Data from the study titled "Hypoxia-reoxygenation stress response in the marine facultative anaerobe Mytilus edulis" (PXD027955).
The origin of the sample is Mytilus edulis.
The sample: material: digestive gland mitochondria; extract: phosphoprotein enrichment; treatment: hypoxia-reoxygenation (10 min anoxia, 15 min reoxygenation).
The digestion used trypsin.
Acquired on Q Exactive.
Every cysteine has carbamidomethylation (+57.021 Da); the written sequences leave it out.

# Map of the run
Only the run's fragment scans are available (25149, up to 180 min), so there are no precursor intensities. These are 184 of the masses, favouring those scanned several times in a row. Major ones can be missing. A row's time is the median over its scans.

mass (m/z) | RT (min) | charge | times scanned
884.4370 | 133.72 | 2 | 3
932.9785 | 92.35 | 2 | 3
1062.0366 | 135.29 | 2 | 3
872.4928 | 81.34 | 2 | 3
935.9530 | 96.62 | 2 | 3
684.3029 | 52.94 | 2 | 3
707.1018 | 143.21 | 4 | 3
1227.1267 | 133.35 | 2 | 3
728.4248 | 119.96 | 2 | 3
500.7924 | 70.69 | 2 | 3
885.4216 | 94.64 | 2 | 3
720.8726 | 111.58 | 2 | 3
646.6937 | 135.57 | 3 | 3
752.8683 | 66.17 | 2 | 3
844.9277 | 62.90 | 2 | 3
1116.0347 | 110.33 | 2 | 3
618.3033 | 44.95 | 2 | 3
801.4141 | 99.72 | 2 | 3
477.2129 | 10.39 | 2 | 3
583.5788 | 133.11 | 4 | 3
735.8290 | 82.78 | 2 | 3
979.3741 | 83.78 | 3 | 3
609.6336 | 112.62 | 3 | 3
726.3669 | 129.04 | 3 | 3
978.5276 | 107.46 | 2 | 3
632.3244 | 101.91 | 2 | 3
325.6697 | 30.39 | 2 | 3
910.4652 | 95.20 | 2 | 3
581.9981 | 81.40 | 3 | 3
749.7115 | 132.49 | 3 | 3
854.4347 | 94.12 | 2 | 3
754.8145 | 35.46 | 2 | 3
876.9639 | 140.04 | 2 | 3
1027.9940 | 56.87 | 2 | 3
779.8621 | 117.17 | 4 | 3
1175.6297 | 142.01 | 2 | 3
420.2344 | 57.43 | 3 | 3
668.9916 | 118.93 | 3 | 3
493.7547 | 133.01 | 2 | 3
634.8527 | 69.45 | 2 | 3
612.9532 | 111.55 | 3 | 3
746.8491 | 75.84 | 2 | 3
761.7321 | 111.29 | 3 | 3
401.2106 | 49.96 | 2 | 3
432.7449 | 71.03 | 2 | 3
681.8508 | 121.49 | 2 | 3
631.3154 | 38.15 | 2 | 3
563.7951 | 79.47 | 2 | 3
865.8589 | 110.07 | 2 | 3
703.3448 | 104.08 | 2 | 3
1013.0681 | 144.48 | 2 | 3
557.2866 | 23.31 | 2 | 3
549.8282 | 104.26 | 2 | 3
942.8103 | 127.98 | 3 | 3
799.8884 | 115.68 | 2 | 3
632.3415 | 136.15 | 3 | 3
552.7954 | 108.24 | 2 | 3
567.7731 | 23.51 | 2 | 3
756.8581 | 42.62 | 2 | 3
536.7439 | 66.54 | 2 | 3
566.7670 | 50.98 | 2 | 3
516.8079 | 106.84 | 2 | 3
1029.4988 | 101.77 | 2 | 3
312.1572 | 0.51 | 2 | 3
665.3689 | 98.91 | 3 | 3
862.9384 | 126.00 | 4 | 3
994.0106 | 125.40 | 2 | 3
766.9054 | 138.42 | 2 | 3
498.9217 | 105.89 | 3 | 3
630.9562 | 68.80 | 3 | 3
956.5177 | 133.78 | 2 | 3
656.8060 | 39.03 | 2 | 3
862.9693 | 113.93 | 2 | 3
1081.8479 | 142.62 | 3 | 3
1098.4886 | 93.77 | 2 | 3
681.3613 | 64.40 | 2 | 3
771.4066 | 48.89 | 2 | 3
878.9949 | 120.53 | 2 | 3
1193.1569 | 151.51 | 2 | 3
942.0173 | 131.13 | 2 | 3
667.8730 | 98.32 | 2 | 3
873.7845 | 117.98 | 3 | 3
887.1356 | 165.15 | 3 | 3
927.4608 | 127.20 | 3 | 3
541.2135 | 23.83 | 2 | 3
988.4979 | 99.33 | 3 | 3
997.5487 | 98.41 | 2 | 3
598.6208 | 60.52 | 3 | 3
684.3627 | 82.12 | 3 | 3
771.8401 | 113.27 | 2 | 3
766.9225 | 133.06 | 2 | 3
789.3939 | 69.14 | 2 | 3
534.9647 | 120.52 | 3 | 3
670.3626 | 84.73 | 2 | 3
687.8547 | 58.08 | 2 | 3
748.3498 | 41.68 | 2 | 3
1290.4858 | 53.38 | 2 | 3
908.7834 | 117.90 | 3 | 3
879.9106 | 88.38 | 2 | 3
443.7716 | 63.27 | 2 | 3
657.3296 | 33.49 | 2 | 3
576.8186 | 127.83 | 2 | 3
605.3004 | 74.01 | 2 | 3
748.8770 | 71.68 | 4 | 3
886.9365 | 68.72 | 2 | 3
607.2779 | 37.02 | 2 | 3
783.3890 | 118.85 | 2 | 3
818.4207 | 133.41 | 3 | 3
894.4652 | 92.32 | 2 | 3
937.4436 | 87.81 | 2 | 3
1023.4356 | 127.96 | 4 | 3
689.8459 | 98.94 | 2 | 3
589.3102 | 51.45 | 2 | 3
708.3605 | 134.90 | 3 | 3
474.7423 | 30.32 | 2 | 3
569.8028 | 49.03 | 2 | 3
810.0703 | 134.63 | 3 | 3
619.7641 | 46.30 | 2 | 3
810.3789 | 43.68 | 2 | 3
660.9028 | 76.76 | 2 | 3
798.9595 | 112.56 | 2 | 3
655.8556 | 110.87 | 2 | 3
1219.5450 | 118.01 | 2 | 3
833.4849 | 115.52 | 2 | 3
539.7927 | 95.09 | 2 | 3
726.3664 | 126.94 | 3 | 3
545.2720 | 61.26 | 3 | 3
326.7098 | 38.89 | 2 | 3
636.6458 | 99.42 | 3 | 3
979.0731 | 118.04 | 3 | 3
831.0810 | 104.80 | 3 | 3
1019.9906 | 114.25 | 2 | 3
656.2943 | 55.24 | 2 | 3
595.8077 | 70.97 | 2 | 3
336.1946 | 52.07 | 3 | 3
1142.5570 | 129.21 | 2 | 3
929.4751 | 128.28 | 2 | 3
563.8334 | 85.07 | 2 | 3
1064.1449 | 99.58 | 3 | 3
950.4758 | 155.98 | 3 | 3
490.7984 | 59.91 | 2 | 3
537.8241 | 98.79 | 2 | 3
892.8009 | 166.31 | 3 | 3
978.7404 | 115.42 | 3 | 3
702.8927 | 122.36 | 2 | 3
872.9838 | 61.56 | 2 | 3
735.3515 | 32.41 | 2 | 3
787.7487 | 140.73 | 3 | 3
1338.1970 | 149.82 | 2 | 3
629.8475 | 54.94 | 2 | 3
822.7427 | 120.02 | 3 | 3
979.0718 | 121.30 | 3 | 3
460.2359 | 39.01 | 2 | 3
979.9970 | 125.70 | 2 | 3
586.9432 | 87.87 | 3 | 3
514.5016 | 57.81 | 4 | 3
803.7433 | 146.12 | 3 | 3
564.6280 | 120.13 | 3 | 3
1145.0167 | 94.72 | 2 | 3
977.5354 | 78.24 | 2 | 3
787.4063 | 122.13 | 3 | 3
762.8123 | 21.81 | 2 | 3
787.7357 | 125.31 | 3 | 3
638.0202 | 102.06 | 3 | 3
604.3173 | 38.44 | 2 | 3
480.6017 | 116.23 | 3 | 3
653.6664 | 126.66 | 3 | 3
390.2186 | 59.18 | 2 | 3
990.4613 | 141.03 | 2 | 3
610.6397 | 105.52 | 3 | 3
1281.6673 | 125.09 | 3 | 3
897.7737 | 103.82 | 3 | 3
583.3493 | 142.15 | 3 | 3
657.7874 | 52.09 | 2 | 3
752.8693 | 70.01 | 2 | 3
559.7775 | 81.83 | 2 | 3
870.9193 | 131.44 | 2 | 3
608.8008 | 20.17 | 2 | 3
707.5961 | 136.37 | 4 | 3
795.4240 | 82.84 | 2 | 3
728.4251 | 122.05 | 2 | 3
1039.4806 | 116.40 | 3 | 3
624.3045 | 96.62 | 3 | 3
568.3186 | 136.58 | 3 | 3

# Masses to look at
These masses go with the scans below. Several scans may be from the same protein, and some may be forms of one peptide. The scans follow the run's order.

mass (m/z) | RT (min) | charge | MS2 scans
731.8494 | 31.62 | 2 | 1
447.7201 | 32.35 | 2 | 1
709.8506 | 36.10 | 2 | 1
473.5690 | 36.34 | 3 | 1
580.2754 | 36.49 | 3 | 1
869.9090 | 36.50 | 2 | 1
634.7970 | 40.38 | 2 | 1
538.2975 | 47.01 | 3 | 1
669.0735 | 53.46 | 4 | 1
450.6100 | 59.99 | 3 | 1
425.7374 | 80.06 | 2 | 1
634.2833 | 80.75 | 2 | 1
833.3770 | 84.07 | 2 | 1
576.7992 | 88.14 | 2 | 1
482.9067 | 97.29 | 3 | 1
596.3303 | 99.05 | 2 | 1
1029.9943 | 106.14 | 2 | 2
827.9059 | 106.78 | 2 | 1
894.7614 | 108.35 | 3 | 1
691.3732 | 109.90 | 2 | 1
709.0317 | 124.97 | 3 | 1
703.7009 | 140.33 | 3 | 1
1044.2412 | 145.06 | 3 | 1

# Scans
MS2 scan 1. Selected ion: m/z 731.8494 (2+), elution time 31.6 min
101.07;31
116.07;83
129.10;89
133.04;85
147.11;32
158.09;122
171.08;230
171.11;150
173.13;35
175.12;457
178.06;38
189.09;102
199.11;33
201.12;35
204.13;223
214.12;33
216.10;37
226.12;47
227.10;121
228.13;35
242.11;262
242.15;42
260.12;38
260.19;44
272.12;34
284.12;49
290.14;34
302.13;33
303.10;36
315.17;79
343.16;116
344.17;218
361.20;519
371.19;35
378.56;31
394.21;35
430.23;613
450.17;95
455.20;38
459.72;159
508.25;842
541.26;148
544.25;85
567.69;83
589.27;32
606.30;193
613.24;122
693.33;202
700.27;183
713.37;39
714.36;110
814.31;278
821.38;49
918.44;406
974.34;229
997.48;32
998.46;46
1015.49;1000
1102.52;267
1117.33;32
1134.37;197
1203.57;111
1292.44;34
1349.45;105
ID: TSATSPPQSPGYNR [very high]
Protein: LIM and SH3 domain protein Lasp,LIM zinc-binding domain-containing Nebulette,LIM and SH3 domain protein 1 (MEDL_34503, A0A8S3SQT2)
Labelled peaks: 101.07 Imm-Q, 158.09 y1-NH3, 171.08 b2-H2O, 175.12 y1, 189.09 b2, 216.10 QS internal, 226.12 PQ internal, 242.11 b3-H2O, 260.12 b3, 343.16 b4-H2O, 459.72 y8(2+), 508.25 y9(2+), 589.27 y5-NH3, 606.30 y5, 693.33 y6, 821.38 y7, 918.44 y8, 997.48 y9-H2O, 998.46 y9-NH3, 1015.49 y9, 1102.52 y10, 1203.57 y11

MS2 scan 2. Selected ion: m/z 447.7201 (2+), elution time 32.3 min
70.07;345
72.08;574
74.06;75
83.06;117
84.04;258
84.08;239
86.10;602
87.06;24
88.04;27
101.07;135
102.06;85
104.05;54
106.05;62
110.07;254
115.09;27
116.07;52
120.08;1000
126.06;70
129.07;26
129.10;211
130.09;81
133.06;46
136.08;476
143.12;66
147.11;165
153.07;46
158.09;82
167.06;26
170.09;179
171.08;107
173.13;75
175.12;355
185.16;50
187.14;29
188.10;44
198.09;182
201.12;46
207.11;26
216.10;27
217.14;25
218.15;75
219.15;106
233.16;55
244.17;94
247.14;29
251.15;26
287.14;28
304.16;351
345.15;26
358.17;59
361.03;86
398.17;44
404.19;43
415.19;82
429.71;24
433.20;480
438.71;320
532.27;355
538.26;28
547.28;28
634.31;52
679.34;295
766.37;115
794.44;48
ID: QSFVEER [very high]
Protein: CTP synthase (MEDL_62111, A0A8S3V6Z6)
Labelled peaks: 72.08 Imm-V, 84.04 Imm-E-H2O, 101.07 a1, 102.06 Imm-E, 120.08 Imm-F, 158.09 y1-NH3, 175.12 y1, 188.10 a2, 198.09 b2-H2O, 216.10 b2, 219.15 FV-CO internal, 247.14 FV internal, 287.14 y2-NH3, 304.16 y2, 345.15 b3-H2O, 415.19 y3-H2O, 433.20 y3, 438.71 parent-H2O(2+), 532.27 y4, 679.34 y5, 766.37 y6

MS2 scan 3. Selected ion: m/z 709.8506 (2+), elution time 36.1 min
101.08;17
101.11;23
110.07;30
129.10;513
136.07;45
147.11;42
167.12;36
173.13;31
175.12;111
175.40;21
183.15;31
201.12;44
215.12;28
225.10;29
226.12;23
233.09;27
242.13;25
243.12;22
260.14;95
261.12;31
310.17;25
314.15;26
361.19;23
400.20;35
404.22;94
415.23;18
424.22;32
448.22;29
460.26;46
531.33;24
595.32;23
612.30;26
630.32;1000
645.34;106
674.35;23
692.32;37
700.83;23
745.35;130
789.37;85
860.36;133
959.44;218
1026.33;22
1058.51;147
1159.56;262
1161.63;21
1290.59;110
ID: KMTVVDDPETQR [very high]
Protein: LIM and SH3 domain protein Lasp,LIM zinc-binding domain-containing Nebulette,LIM and SH3 domain protein 1 (MEDL_34503, A0A8S3SQT2)
Labelled peaks: 101.11 a1, 173.13 TV-CO internal, 175.12 y1, 201.12 TV internal, 233.09 MT internal, 242.13 b2-H2O, 243.12 b2-NH3, 260.14 b2, 361.19 b3, 404.22 y3, 460.26 b4, 612.30 y5-H2O, 630.32 y5, 674.35 b6, 700.83 parent-H2O(2+), 745.35 y6, 789.37 b7, 860.36 y7, 959.44 y8, 1058.51 y9, 1159.56 y10, 1290.59 y11

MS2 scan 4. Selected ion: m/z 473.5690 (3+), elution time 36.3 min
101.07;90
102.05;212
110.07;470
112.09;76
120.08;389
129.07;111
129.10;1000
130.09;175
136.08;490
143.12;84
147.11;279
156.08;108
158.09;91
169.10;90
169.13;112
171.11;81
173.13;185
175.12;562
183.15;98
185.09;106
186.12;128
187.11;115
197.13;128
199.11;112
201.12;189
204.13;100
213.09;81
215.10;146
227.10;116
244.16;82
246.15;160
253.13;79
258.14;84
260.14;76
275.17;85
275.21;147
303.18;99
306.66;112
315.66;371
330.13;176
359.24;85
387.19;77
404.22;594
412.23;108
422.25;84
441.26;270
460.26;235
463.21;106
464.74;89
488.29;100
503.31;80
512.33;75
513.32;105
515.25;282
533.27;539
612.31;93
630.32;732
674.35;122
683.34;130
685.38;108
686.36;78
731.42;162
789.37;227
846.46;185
The same neutral mass as scan 3, in a different charge state and at about the same time. Shared peaks include that scan's b2, b4, b6, b7, y1, y3 and y5.
ID: KMTVVDDPETQR [very high]
Protein: LIM and SH3 domain protein Lasp,LIM zinc-binding domain-containing Nebulette,LIM and SH3 domain protein 1 (MEDL_34503, A0A8S3SQT2)
Labelled peaks: 101.07 Imm-Q, 102.05 Imm-E, 112.09 Imm-R-NH3, 158.09 y1-NH3, 175.12 y1, 260.14 b2, 303.18 y2, 306.66 y5-H2O(2+), 315.66 y5(2+), 330.13 VDD internal, 387.19 y10(3+), 404.22 y3, 460.26 b4, 515.25 y4-H2O, 533.27 y4, 612.31 y5-H2O, 630.32 y5, 674.35 b6, 789.37 b7

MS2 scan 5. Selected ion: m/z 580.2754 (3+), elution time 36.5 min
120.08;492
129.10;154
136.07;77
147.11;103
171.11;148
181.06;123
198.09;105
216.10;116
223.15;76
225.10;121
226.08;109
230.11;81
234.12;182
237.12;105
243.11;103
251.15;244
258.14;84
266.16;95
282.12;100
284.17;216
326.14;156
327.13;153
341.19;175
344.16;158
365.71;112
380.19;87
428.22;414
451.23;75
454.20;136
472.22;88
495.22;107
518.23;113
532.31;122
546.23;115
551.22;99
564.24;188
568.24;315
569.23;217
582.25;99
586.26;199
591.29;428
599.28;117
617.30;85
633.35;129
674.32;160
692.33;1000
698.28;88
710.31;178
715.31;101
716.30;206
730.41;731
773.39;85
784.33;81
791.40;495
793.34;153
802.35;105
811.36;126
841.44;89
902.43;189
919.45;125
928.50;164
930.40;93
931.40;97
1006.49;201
ID: QNTQNFSQVTYSGHK [very high]
Protein: LIM and SH3 domain protein Lasp,LIM zinc-binding domain-containing Nebulette,LIM and SH3 domain protein 1 (MEDL_34503, A0A8S3SQT2)
Labelled peaks: 120.08 Imm-F, 129.10 y1-H2O, 136.07 Imm-Y, 147.11 y1, 198.09 NT-H2O internal, 216.10 NT internal, 225.10 b2-H2O, 226.08 b2-NH3, 230.11 TQ internal, 243.11 b2, 266.16 y2-H2O, 282.12 SGH internal, 284.17 y2, 326.14 b3-H2O, 327.13 b3-NH3, 341.19 y3, 344.16 b3, 428.22 y4, 451.23 y8-H2O(2+), 454.20 b4-H2O, 472.22 b4, 568.24 b5-H2O, 569.23 b5-NH3, 586.26 b5, 591.29 y5, 674.32 y6-H2O, 692.33 y6, 715.31 b6-H2O, 716.30 b6-NH3, 773.39 y7-H2O, 791.40 y7, 802.35 b7-H2O, 902.43 y8-NH3, 930.40 b8-H2O, 931.40 b8-H2O M+1, 1006.49 y9
Probably mixed in: LHEDSQTPTPTGSLQK, charge 3, m/z 580.29; its peaks: 251.15 b2, 380.19 b3, 495.22 b4, 532.31 y5, 582.25 b5, 633.35 y6, 710.31 b6, 730.41 y7, 928.50 y9

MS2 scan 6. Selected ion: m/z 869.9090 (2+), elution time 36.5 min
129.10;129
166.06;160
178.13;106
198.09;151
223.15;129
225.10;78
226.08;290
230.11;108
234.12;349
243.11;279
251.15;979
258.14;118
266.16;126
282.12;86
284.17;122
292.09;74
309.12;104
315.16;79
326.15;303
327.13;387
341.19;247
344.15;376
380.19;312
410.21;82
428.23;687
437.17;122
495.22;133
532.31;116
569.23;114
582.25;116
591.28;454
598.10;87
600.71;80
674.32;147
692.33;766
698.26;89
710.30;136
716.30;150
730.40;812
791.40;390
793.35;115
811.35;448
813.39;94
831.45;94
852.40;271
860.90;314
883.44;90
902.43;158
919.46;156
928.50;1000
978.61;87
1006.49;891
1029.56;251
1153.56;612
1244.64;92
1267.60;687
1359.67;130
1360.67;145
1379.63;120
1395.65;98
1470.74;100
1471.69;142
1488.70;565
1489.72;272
The same neutral mass as scan 5, in a different charge state and at about the same time. Shared peaks include scan 5's b3, y2, y3, y4, y5, y6, y7 and y9.
ID: QNTQNFSQVTYSGHK [very high]
Protein: LIM and SH3 domain protein Lasp,LIM zinc-binding domain-containing Nebulette,LIM and SH3 domain protein 1 (MEDL_34503, A0A8S3SQT2)
Labelled peaks: 129.10 y1-H2O, 225.10 b2-H2O, 226.08 b2-NH3, 230.11 TQ internal, 243.11 b2, 266.16 y2-H2O, 282.12 SGH internal, 284.17 y2, 315.16 SQV internal, 326.15 b3-H2O, 327.13 b3-NH3, 341.19 y3, 344.15 b3, 410.21 y4-H2O, 428.23 y4, 569.23 b5-NH3, 591.28 y5, 674.32 y6-H2O, 692.33 y6, 716.30 b6-NH3, 791.40 y7, 860.90 parent-H2O(2+), 902.43 y8-NH3, 919.46 y8, 1006.49 y9, 1153.56 y10, 1267.60 y11, 1395.65 y12
Probably mixed in: LHEDSQTPTPTGSLQK, charge 2, m/z 869.93; its peaks: 251.15 b2, 380.19 b3, 495.22 b4, 532.31 y5, 582.25 b5, 710.30 b6, 730.40 y7, 811.35 b7, 831.45 y8, 928.50 y9, 1029.56 y10, 1244.64 y12, 1359.67 y13

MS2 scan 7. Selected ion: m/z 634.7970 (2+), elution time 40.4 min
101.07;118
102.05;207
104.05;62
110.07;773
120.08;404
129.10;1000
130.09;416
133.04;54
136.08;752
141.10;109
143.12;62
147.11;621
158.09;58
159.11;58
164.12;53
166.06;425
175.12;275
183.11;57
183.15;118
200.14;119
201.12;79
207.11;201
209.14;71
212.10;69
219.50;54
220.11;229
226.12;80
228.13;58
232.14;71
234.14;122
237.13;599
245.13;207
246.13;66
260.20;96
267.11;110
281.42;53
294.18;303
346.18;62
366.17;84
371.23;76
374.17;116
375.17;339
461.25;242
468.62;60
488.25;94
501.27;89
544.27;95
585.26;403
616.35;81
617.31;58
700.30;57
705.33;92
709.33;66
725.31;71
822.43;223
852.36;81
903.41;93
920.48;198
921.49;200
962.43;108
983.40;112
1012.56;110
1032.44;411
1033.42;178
ID: VHEETESYFK [high]
Protein: Aes (MEDL_4518, A0A8S3Q3V0)
Labelled peaks: 102.05 Imm-E, 110.07 Imm-H, 120.08 Imm-F, 129.10 y1-H2O, 130.09 y1-NH3, 136.08 Imm-Y, 147.11 y1, 209.14 a2, 237.13 b2, 267.11 HE internal, 294.18 y2, 366.17 b3, 544.27 y4, 585.26 y9(2+), 725.31 b6, 903.41 y7, 1032.44 y8

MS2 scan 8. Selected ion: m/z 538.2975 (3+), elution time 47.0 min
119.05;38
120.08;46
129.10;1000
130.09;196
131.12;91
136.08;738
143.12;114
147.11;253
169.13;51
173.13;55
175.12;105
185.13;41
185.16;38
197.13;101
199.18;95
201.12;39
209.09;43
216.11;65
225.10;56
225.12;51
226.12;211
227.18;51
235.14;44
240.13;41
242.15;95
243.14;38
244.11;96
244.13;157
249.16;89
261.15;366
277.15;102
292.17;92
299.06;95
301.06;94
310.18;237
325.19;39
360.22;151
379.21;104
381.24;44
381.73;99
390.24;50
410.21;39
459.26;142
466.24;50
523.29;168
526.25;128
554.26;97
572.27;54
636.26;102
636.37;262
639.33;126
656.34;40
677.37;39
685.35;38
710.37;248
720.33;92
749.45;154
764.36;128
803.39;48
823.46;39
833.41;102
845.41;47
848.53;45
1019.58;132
ID: unknown

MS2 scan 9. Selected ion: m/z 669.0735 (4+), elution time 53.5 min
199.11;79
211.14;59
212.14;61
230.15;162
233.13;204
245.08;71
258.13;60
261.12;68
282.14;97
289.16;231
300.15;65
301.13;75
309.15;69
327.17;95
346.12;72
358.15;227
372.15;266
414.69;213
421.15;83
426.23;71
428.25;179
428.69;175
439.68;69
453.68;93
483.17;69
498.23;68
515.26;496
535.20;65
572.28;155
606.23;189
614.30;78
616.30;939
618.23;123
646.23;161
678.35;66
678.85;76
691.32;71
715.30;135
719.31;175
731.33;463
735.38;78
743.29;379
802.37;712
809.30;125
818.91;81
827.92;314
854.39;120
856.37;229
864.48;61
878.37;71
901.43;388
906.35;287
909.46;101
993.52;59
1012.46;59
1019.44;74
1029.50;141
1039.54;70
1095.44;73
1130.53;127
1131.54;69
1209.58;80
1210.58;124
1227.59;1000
ID: LPYCNAHYPTTKPTQVADTPENR [very high]
Protein: LIM and SH3 domain protein Lasp,LIM zinc-binding domain-containing Nebulette,LIM and SH3 domain protein 1 (MEDL_34503, A0A8S3SQT2)
Labelled peaks: 199.11 PT internal, 211.14 b2, 212.14 TK-H2O internal, 230.15 TK internal, 233.13 PY-CO internal, 258.13 y4(2+), 261.12 PY internal, 282.14 PTT-H2O internal, 289.16 y2, 300.15 PTT internal, 301.13 HY internal, 309.15 PTQ-H2O internal, 327.17 PTQ internal, 346.12 CNA internal, 421.15 PYC internal, 426.23 PTQV internal, 428.25 PTTK internal, 428.69 b7(2+), 483.17 CNAH internal, 498.23 y4-NH3, 515.26 y4, 535.20 PYCN internal, 606.23 PYCNA internal, 614.30 y11(2+), 616.30 y5, 678.35 y12(2+), 678.85 y12(2+) M+1, 691.32 a6, 719.31 b6, 731.33 y6, 743.29 PYCNAH internal, 802.37 y7, 818.91 y15-H2O(2+), 827.92 y15(2+), 856.37 b7, 901.43 y8, 909.46 y16(2+), 1012.46 y9-NH3, 1019.44 b8, 1029.50 y9, 1209.58 y11-H2O, 1227.59 y11

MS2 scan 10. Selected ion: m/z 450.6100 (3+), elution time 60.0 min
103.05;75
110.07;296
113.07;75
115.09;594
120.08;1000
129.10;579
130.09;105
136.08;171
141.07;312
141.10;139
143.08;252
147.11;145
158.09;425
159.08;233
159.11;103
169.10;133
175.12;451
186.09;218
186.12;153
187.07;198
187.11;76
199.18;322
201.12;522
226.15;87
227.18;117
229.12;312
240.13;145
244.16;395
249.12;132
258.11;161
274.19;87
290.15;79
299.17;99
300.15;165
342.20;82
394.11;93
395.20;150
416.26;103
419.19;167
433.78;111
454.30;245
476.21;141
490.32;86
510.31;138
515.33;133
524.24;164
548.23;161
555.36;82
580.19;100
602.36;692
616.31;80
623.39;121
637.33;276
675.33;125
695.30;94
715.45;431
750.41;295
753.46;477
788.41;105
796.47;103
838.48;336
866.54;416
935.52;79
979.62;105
ID: AADIILGNKPLPK [very high]
Protein: Choline dehydrogenase (MEDL_67507, A0A8S3VEU1)
Labelled peaks: 115.09 a2, 129.10 y1-H2O, 130.09 y1-NH3, 143.08 b2, 147.11 y1, 226.15 y2-H2O, 244.16 y2, 258.11 b3, 300.15 ADI internal, 342.20 DII internal, 433.78 y8(2+), 454.30 y4, 490.32 y9(2+), 602.36 b12(2+), 750.41 b8-H2O, 753.46 y7, 866.54 y8, 979.62 y9

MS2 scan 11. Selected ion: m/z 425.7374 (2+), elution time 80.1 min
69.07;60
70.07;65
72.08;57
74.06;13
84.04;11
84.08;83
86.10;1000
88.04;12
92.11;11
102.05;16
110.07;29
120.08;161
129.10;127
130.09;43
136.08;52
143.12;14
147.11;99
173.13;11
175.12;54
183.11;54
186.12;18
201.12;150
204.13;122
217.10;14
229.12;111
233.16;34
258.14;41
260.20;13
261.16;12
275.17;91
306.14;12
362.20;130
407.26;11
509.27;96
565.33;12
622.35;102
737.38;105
ID: IDLFSAGK [very high]
Protein: EMC7 (MEDL_524, A0A8S3PMP3)
Labelled peaks: 84.08 Imm-K-NH3, 86.10 Imm-L/I, 88.04 Imm-D, 120.08 Imm-F, 129.10 y1-H2O, 130.09 y1-NH3, 147.11 y1, 186.12 y2-H2O, 201.12 a2, 204.13 y2, 229.12 b2, 233.16 LF-CO internal, 258.14 y3-NH3, 261.16 LF internal, 275.17 y3, 306.14 FSA internal, 362.20 y4, 509.27 y5, 622.35 y6, 737.38 y7

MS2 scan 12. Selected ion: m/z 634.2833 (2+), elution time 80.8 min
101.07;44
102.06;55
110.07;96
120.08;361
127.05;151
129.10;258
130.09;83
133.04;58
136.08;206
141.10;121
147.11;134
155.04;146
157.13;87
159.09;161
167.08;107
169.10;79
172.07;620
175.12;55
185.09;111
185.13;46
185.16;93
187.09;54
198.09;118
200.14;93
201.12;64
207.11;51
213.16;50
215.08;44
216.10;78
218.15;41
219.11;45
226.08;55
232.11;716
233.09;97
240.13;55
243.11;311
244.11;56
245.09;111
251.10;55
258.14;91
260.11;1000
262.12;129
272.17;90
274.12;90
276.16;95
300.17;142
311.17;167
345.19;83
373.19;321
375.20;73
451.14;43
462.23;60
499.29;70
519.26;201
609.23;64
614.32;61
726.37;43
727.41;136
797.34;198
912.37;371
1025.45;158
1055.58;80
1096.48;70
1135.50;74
ID: GNALDYDGWEK [very high]
Protein: Choline dehydrogenase (MEDL_67507, A0A8S3VEU1)
Labelled peaks: 102.06 Imm-E, 129.10 y1-H2O, 130.09 y1-NH3, 136.08 Imm-Y, 147.11 y1, 155.04 b2-NH3, 159.09 Imm-W, 172.07 b2, 226.08 b3-NH3, 243.11 b3, 258.14 y2-H2O, 276.16 y2, 451.14 DYDG internal, 462.23 y3, 519.26 y4, 797.34 y6, 912.37 y7, 1025.45 y8, 1096.48 y9

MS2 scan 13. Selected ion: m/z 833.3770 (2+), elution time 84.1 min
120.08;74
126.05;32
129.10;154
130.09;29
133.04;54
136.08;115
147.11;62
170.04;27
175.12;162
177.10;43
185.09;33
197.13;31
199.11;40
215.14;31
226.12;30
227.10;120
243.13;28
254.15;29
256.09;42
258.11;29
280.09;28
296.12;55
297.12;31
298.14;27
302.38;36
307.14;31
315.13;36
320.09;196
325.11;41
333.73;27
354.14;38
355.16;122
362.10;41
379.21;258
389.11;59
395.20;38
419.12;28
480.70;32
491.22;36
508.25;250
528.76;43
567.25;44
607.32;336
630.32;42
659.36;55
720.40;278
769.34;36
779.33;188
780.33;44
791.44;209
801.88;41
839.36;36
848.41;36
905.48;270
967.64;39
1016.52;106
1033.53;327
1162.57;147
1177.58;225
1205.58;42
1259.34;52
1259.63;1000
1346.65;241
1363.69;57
ID: GDM[Oxidation]SPEQNALVEGFR [very high]
Protein: non-specific serine/threonine protein kinase (MEDL_7452, A0A8S3QA46)
Labelled peaks: 120.08 Imm-F, 175.12 y1, 185.09 SP internal, 199.11 PE-CO internal, 227.10 PE internal, 256.09 b3-CH4SO, 258.11 EQ internal, 320.09 b3, 355.16 PEQ internal, 379.21 y3, 389.11 b4-H2O, 491.22 y4-NH3, 508.25 y4, 607.32 y5, 630.32 y11(2+), 720.40 y6, 791.44 y7, 905.48 y8, 1016.52 y9-NH3, 1033.53 y9, 1162.57 y10, 1259.63 y11, 1346.65 y12

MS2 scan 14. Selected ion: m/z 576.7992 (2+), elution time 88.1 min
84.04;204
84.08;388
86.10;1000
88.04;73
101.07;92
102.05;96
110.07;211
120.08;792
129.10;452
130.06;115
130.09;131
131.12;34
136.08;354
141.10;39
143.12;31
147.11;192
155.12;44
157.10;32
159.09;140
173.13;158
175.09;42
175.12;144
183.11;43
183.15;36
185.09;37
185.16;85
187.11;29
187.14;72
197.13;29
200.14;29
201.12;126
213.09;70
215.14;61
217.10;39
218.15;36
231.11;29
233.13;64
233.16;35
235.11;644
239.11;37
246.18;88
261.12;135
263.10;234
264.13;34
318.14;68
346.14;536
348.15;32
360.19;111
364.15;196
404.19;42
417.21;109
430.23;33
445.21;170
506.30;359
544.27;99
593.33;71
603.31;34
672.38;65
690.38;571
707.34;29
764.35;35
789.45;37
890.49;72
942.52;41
ID: DFTVPSPYVK [very high]
Protein: Aes (MEDL_4518, A0A8S3Q3V0)
Labelled peaks: 84.08 Imm-K-NH3, 88.04 a1, 120.08 Imm-F, 129.10 y1-H2O, 130.09 y1-NH3, 136.08 Imm-Y, 147.11 y1, 157.10 PS-CO internal, 173.13 TV-CO internal, 183.11 TV-H2O internal, 185.09 PS internal, 197.13 VP internal, 201.12 TV internal, 233.13 PY-CO internal, 235.11 a2, 246.18 y2, 261.12 PY internal, 263.10 b2, 346.14 b3-H2O, 348.15 SPY internal, 360.19 PYV internal, 364.15 b3, 445.21 b4-H2O, 506.30 y4, 544.27 PSPYV internal, 593.33 y5, 690.38 y6, 789.45 y7, 890.49 y8

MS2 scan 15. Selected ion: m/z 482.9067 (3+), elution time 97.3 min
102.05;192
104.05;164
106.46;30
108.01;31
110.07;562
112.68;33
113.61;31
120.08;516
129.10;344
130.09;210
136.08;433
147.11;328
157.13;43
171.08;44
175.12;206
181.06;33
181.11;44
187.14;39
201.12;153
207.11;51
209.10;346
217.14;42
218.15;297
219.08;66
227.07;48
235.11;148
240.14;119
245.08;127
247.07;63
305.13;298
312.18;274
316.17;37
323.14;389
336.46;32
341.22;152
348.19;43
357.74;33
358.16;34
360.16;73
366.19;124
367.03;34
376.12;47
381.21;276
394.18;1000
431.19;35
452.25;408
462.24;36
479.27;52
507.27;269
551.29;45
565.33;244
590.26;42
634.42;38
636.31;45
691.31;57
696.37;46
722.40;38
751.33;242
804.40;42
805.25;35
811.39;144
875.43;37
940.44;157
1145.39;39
ID: HANAIEDMLAYAK [very high]
Protein: PSMD1 (MEDL_53871, A0A8S3UG90)
Labelled peaks: 102.05 Imm-E, 104.05 Imm-M, 110.07 Imm-H, 129.10 y1-H2O, 130.09 y1-NH3, 136.08 Imm-Y, 147.11 y1, 181.11 a2, 201.12 y2-NH3, 207.11 AY-CO internal, 209.10 b2, 218.15 y2, 219.08 DM-CO internal, 227.07 ED-H2O internal, 235.11 AY internal, 245.08 ED internal, 247.07 DM internal, 305.13 b3-H2O, 316.17 MLA internal, 323.14 b3, 348.19 LAY internal, 358.16 IED internal, 360.16 DML internal, 366.19 a4, 376.12 EDM internal, 381.21 y3, 394.18 b4, 431.19 DMLA internal, 452.25 y4, 479.27 a5, 507.27 b5, 565.33 y5, 636.31 b6, 696.37 y6, 751.33 b7, 811.39 y7, 940.44 y8

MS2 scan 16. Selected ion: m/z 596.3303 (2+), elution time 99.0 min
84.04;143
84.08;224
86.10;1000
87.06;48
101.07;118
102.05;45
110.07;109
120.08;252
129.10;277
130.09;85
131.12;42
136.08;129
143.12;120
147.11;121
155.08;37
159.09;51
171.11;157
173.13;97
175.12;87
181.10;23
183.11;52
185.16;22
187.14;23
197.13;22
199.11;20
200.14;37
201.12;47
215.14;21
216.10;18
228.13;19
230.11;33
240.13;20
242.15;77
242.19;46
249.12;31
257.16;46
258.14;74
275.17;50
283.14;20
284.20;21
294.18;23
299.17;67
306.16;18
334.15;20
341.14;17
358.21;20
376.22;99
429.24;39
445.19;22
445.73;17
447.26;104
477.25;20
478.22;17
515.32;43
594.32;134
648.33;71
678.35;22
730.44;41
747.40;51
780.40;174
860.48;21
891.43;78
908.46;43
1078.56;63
ID: IGLQWFATQK [very high]
Protein: Choline dehydrogenase (MEDL_67507, A0A8S3VEU1)
Labelled peaks: 84.04 Imm-Q-NH3, 84.08 Imm-K-NH3, 86.10 Imm-L/I, 101.07 Imm-Q, 120.08 Imm-F, 129.10 y1-H2O, 130.09 y1-NH3, 143.12 a2, 147.11 y1, 159.09 Imm-W, 171.11 b2, 230.11 TQ internal, 242.15 LQ internal, 257.16 y2-H2O, 258.14 y2-NH3, 275.17 y2, 284.20 b3, 299.17 GLQ internal, 306.16 WF-CO internal, 334.15 WF internal, 358.21 y3-H2O, 376.22 y3, 429.24 y4-H2O, 445.73 y7-H2O(2+), 447.26 y4, 594.32 y5, 780.40 y6, 891.43 y7-NH3, 908.46 y7, 1078.56 y9

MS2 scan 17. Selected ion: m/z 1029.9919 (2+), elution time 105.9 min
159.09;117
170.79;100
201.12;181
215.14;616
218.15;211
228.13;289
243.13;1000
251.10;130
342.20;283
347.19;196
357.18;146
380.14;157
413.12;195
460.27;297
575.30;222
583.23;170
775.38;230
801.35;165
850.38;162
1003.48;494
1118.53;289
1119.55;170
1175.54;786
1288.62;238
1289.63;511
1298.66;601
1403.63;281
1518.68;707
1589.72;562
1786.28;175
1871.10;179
ID: unassigned

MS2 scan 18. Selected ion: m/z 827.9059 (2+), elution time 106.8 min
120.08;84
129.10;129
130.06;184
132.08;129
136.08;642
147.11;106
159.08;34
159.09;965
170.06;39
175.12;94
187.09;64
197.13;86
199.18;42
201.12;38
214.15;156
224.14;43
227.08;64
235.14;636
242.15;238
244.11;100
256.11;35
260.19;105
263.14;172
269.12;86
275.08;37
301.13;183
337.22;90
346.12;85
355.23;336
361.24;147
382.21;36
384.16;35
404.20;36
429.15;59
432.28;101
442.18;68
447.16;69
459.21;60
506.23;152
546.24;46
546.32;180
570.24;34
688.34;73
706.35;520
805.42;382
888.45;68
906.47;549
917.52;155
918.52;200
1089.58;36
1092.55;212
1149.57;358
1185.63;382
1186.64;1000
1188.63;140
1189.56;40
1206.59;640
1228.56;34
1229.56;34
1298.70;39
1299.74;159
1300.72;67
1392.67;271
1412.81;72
ID: YVWGGWTVCNATLK [very high]
Protein: Cytochrome b (CYTB, A0A2U8XIS1)
Labelled peaks: 129.10 y1-H2O, 136.08 Imm-Y, 147.11 y1, 159.09 Imm-W, 201.12 TV internal, 235.14 a2, 244.11 WG internal, 260.19 y2, 263.14 b2, 275.08 CN internal, 301.13 WGG internal, 346.12 CNA internal, 361.24 y3, 432.28 y4, 447.16 CNAT internal, 506.23 b4, 546.32 y5, 688.34 y6-H2O, 706.35 y6, 805.42 y7, 906.47 y8, 1092.55 y9, 1149.57 y10, 1189.56 y11-NH3, 1206.59 y11, 1392.67 y12

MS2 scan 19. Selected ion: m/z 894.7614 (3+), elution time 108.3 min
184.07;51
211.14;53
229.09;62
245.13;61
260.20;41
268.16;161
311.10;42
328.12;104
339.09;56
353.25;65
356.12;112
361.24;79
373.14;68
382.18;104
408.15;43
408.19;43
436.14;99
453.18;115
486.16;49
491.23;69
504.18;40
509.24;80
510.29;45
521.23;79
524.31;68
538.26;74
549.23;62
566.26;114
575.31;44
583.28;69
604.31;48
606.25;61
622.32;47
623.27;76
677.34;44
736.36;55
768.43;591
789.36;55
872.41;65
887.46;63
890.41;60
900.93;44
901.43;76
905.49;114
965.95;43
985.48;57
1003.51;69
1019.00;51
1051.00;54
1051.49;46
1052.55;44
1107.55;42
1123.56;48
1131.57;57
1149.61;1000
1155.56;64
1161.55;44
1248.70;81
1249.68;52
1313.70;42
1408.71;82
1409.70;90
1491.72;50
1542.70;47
ID: GSNNPLGIESGTM[Oxidation]CVPFHPFYTIK [very high]
Protein: Cytochrome b (CYTB, A0A2U8XIS1)
Labelled peaks: 211.14 PL internal, 229.09 NN internal, 245.13 PF internal, 260.20 y2, 268.16 PLG internal, 356.12 b4-NH3, 361.24 y3, 373.14 b4, 382.18 PFH internal, 408.19 PFY internal, 453.18 b5-NH3, 509.24 PFYT internal, 510.29 PLGIE internal, 524.31 y4, 566.26 b6-NH3, 575.31 y9(2+), 583.28 b6, 623.27 b7-NH3, 736.36 b8-NH3, 768.43 y6, 887.46 y7-H2O, 900.93 y15(2+), 901.43 y15(2+) M+1, 905.49 y7, 1052.55 y8, 1123.56 y20-CH4SO(2+), 1149.61 y9, 1155.56 y20(2+), 1408.71 y11, 1409.70 y11 M+1

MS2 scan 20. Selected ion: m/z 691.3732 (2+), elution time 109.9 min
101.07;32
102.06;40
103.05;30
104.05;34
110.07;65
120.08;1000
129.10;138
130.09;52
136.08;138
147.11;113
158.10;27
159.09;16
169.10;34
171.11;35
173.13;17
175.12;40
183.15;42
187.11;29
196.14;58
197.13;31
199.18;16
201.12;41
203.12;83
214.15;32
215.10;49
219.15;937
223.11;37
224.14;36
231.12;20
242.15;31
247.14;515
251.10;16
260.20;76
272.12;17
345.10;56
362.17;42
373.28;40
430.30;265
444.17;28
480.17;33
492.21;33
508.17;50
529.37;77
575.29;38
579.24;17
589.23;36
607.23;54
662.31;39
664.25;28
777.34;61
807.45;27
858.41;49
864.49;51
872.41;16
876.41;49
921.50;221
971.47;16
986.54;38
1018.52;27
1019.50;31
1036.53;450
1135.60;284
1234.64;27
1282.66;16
ID: VFVDGGDYVGLLK [very high]
Protein: EMC7 (MEDL_524, A0A8S3PMP3)
Labelled peaks: 120.08 Imm-F, 129.10 y1-H2O, 130.09 y1-NH3, 136.08 Imm-Y, 147.11 y1, 171.11 GL internal, 187.11 VD-CO internal, 215.10 VD internal, 219.15 a2, 247.14 b2, 260.20 y2, 272.12 VDG internal, 345.10 DGGD internal, 362.17 FVD internal, 373.28 y3, 430.30 y4, 529.37 y5, 807.45 y7, 864.49 y8, 921.50 y9, 1018.52 y10-H2O, 1019.50 y10-NH3, 1036.53 y10, 1135.60 y11, 1282.66 y12

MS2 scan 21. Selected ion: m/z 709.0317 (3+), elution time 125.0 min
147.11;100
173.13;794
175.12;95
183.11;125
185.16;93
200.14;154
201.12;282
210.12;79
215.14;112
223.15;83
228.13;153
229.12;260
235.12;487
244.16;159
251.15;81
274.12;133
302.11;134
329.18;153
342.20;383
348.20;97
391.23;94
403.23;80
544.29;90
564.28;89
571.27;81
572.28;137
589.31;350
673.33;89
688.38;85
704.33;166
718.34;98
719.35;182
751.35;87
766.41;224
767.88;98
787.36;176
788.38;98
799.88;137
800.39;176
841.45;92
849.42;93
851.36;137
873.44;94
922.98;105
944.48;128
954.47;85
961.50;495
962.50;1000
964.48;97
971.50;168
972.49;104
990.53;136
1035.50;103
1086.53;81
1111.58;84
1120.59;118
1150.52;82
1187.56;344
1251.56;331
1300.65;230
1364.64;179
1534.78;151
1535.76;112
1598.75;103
ID: TVQVVPHITDAIM[Oxidation]DWVER [very high]
Protein: CTP synthase (MEDL_62111, A0A8S3V6Z6)
Labelled peaks: 173.13 a2, 175.12 y1, 183.11 b2-H2O, 201.12 b2, 329.18 b3, 348.20 PHI internal, 403.23 y3, 564.28 PHITD internal, 572.28 y4-NH3, 589.31 y4, 704.33 y5, 751.35 y12(2+), 767.88 y13-CH4SO(2+), 787.36 y6-CH4SO, 799.88 y13(2+), 800.39 y13(2+) M+1, 849.42 y14(2+), 851.36 y6, 954.47 y16-NH3(2+), 1035.50 y8, 1150.52 y9, 1187.56 y10-CH4SO, 1251.56 y10, 1300.65 y11-CH4SO, 1364.64 y11, 1598.75 y13

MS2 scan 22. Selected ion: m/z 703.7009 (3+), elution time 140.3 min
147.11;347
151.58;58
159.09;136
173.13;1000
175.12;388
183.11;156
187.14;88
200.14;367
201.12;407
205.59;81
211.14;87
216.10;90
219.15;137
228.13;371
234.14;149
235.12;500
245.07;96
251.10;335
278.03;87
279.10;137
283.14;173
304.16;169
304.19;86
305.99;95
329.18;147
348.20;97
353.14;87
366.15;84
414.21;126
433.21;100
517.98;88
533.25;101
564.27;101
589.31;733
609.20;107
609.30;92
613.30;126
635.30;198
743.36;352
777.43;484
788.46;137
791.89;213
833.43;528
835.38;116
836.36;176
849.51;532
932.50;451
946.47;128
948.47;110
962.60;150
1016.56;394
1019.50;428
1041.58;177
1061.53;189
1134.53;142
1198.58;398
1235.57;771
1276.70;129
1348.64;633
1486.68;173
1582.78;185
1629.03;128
Against scan 21, the neutral mass is about 15.99 Da lighter. Shared peaks include that scan's b2, b3, y1 and y4. Shifted by that mass: scan 21's y6 to 835.38, y8 to 1019.50, y9 to 1134.53, y10 to 1235.57, y11 to 1348.64.
ID: TVQVVPHITDAIMDWVER [very high]
Protein: CTP synthase (MEDL_62111, A0A8S3V6Z6)
Labelled peaks: 159.09 Imm-W, 173.13 a2, 175.12 y1, 183.11 b2-H2O, 200.14 VQ-CO internal, 201.12 b2, 228.13 VQ internal, 235.12 PH internal, 304.16 y2, 329.18 b3, 348.20 PHI internal, 564.27 PHITD internal, 589.31 y4, 743.36 y12(2+), 791.89 y13(2+), 835.38 y6, 946.47 y16-NH3(2+), 948.47 y7, 1019.50 y8, 1134.53 y9, 1235.57 y10, 1348.64 y11, 1582.78 y13

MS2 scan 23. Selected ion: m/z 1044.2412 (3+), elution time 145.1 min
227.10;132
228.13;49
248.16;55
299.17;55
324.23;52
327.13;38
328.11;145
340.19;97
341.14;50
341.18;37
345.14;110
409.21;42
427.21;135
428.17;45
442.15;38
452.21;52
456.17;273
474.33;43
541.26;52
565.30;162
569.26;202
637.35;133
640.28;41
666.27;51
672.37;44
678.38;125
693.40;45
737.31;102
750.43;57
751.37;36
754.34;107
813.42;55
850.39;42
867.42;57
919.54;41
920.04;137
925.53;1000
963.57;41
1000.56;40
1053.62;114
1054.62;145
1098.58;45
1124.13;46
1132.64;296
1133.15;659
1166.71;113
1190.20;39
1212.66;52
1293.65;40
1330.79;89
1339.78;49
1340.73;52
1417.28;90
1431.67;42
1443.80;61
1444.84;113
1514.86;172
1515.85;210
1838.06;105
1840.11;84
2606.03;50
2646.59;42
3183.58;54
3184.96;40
ID: ALNPDDQLPELSPLIANYLKPPQEIITK [high]
Protein: XRCC5 (MEDL_66325, A0A8S3VFB8)
Labelled peaks: 248.16 y2, 299.17 b3, 324.23 PLI internal, 327.13 NPD internal, 328.11 PDD internal, 340.19 LPE internal, 427.21 PELS internal, 442.15 NPDD internal, 452.21 PPQE internal, 456.17 PDDQ internal, 474.33 y4, 565.30 PPQEI internal, 569.26 PDDQL internal, 637.35 PELSPL internal, 672.37 PLIANY internal, 678.38 PPQEII internal, 737.31 b7-NH3, 754.34 b7, 850.39 b8-NH3, 867.42 b8, 919.54 y16(2+), 925.53 y8, 1053.62 y9, 1054.62 y9 M+1, 1124.13 y20-NH3(2+), 1132.64 y20(2+), 1133.15 y20(2+) M+1, 1166.71 y10, 1293.65 b12, 1443.80 y12, 1514.86 y13, 1515.85 y13 M+1, 1838.06 y16

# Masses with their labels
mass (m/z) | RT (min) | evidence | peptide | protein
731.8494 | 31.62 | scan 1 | TSATSPPQSPGYNR | LIM and SH3 domain protein Lasp,LIM zinc-binding domain-containing Nebulette,LIM and SH3 domain protein 1 (A0A8S3SQT2)
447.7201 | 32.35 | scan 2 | QSFVEER | CTP synthase (A0A8S3V6Z6)
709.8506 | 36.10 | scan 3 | KMTVVDDPETQR | LIM and SH3 domain protein Lasp,LIM zinc-binding domain-containing Nebulette,LIM and SH3 domain protein 1 (A0A8S3SQT2)
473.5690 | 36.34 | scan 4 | KMTVVDDPETQR | LIM and SH3 domain protein Lasp,LIM zinc-binding domain-containing Nebulette,LIM and SH3 domain protein 1 (A0A8S3SQT2)
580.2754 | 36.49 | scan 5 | QNTQNFSQVTYSGHK | LIM and SH3 domain protein Lasp,LIM zinc-binding domain-containing Nebulette,LIM and SH3 domain protein 1 (A0A8S3SQT2)
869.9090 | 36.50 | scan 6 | QNTQNFSQVTYSGHK | LIM and SH3 domain protein Lasp,LIM zinc-binding domain-containing Nebulette,LIM and SH3 domain protein 1 (A0A8S3SQT2)
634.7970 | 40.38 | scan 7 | VHEETESYFK | Aes (A0A8S3Q3V0)
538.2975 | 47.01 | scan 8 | unknown | -
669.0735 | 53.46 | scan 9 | LPYCNAHYPTTKPTQVADTPENR | LIM and SH3 domain protein Lasp,LIM zinc-binding domain-containing Nebulette,LIM and SH3 domain protein 1 (A0A8S3SQT2)
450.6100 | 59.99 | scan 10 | AADIILGNKPLPK | Choline dehydrogenase (A0A8S3VEU1)
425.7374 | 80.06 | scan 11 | IDLFSAGK | EMC7 (A0A8S3PMP3)
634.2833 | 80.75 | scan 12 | GNALDYDGWEK | Choline dehydrogenase (A0A8S3VEU1)
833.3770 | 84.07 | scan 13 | GDM[Oxidation]SPEQNALVEGFR | non-specific serine/threonine protein kinase (A0A8S3QA46)
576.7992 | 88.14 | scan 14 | DFTVPSPYVK | Aes (A0A8S3Q3V0)
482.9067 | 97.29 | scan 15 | HANAIEDMLAYAK | PSMD1 (A0A8S3UG90)
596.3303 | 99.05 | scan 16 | IGLQWFATQK | Choline dehydrogenase (A0A8S3VEU1)
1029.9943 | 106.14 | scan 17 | unknown | -
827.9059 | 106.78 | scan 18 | YVWGGWTVCNATLK | CYTB
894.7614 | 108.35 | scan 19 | GSNNPLGIESGTM[Oxidation]CVPFHPFYTIK | CYTB
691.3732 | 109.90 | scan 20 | VFVDGGDYVGLLK | EMC7 (A0A8S3PMP3)
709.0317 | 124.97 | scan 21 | TVQVVPHITDAIM[Oxidation]DWVER | CTP synthase (A0A8S3V6Z6)
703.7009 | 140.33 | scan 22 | TVQVVPHITDAIMDWVER | CTP synthase (A0A8S3V6Z6)
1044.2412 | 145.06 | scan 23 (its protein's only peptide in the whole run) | ALNPDDQLPELSPLIANYLKPPQEIITK | XRCC5 (A0A8S3VFB8) (rests on one peptide)

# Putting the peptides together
- Scans 1, 3, 4, 5, 6 and 9: 4 peptides of LIM and SH3 domain protein Lasp,LIM zinc-binding domain-containing Nebulette,LIM and SH3 domain protein 1 (MEDL_34503, A0A8S3SQT2). These scans cover residues 50-72, 97-108, 111-125 and 186-199 of its 354 residues.
- Scans 2, 21 and 22: 2 peptides of CTP synthase (MEDL_62111, A0A8S3V6Z6). These scans cover residues 882-899 and 1173-1179 of its 1296 residues.
- Scans 7 and 14: 2 peptides of Aes (MEDL_4518, A0A8S3Q3V0). These scans cover residues 14-23 and 66-75 of its 323 residues.
- Scans 10, 12 and 16: 3 peptides of Choline dehydrogenase (MEDL_67507, A0A8S3VEU1). These scans cover residues 614-624, 838-847 and 1041-1053 of its 1068 residues.
- Scans 11 and 20: 2 peptides of EMC7 (MEDL_524, A0A8S3PMP3). These scans cover residues 45-52 and 62-74 of its 229 residues.
- Scans 18 and 19: 2 peptides of Cytochrome b (CYTB, A0A2U8XIS1). These scans cover residues 178-191 and 219-242 of its 435 residues.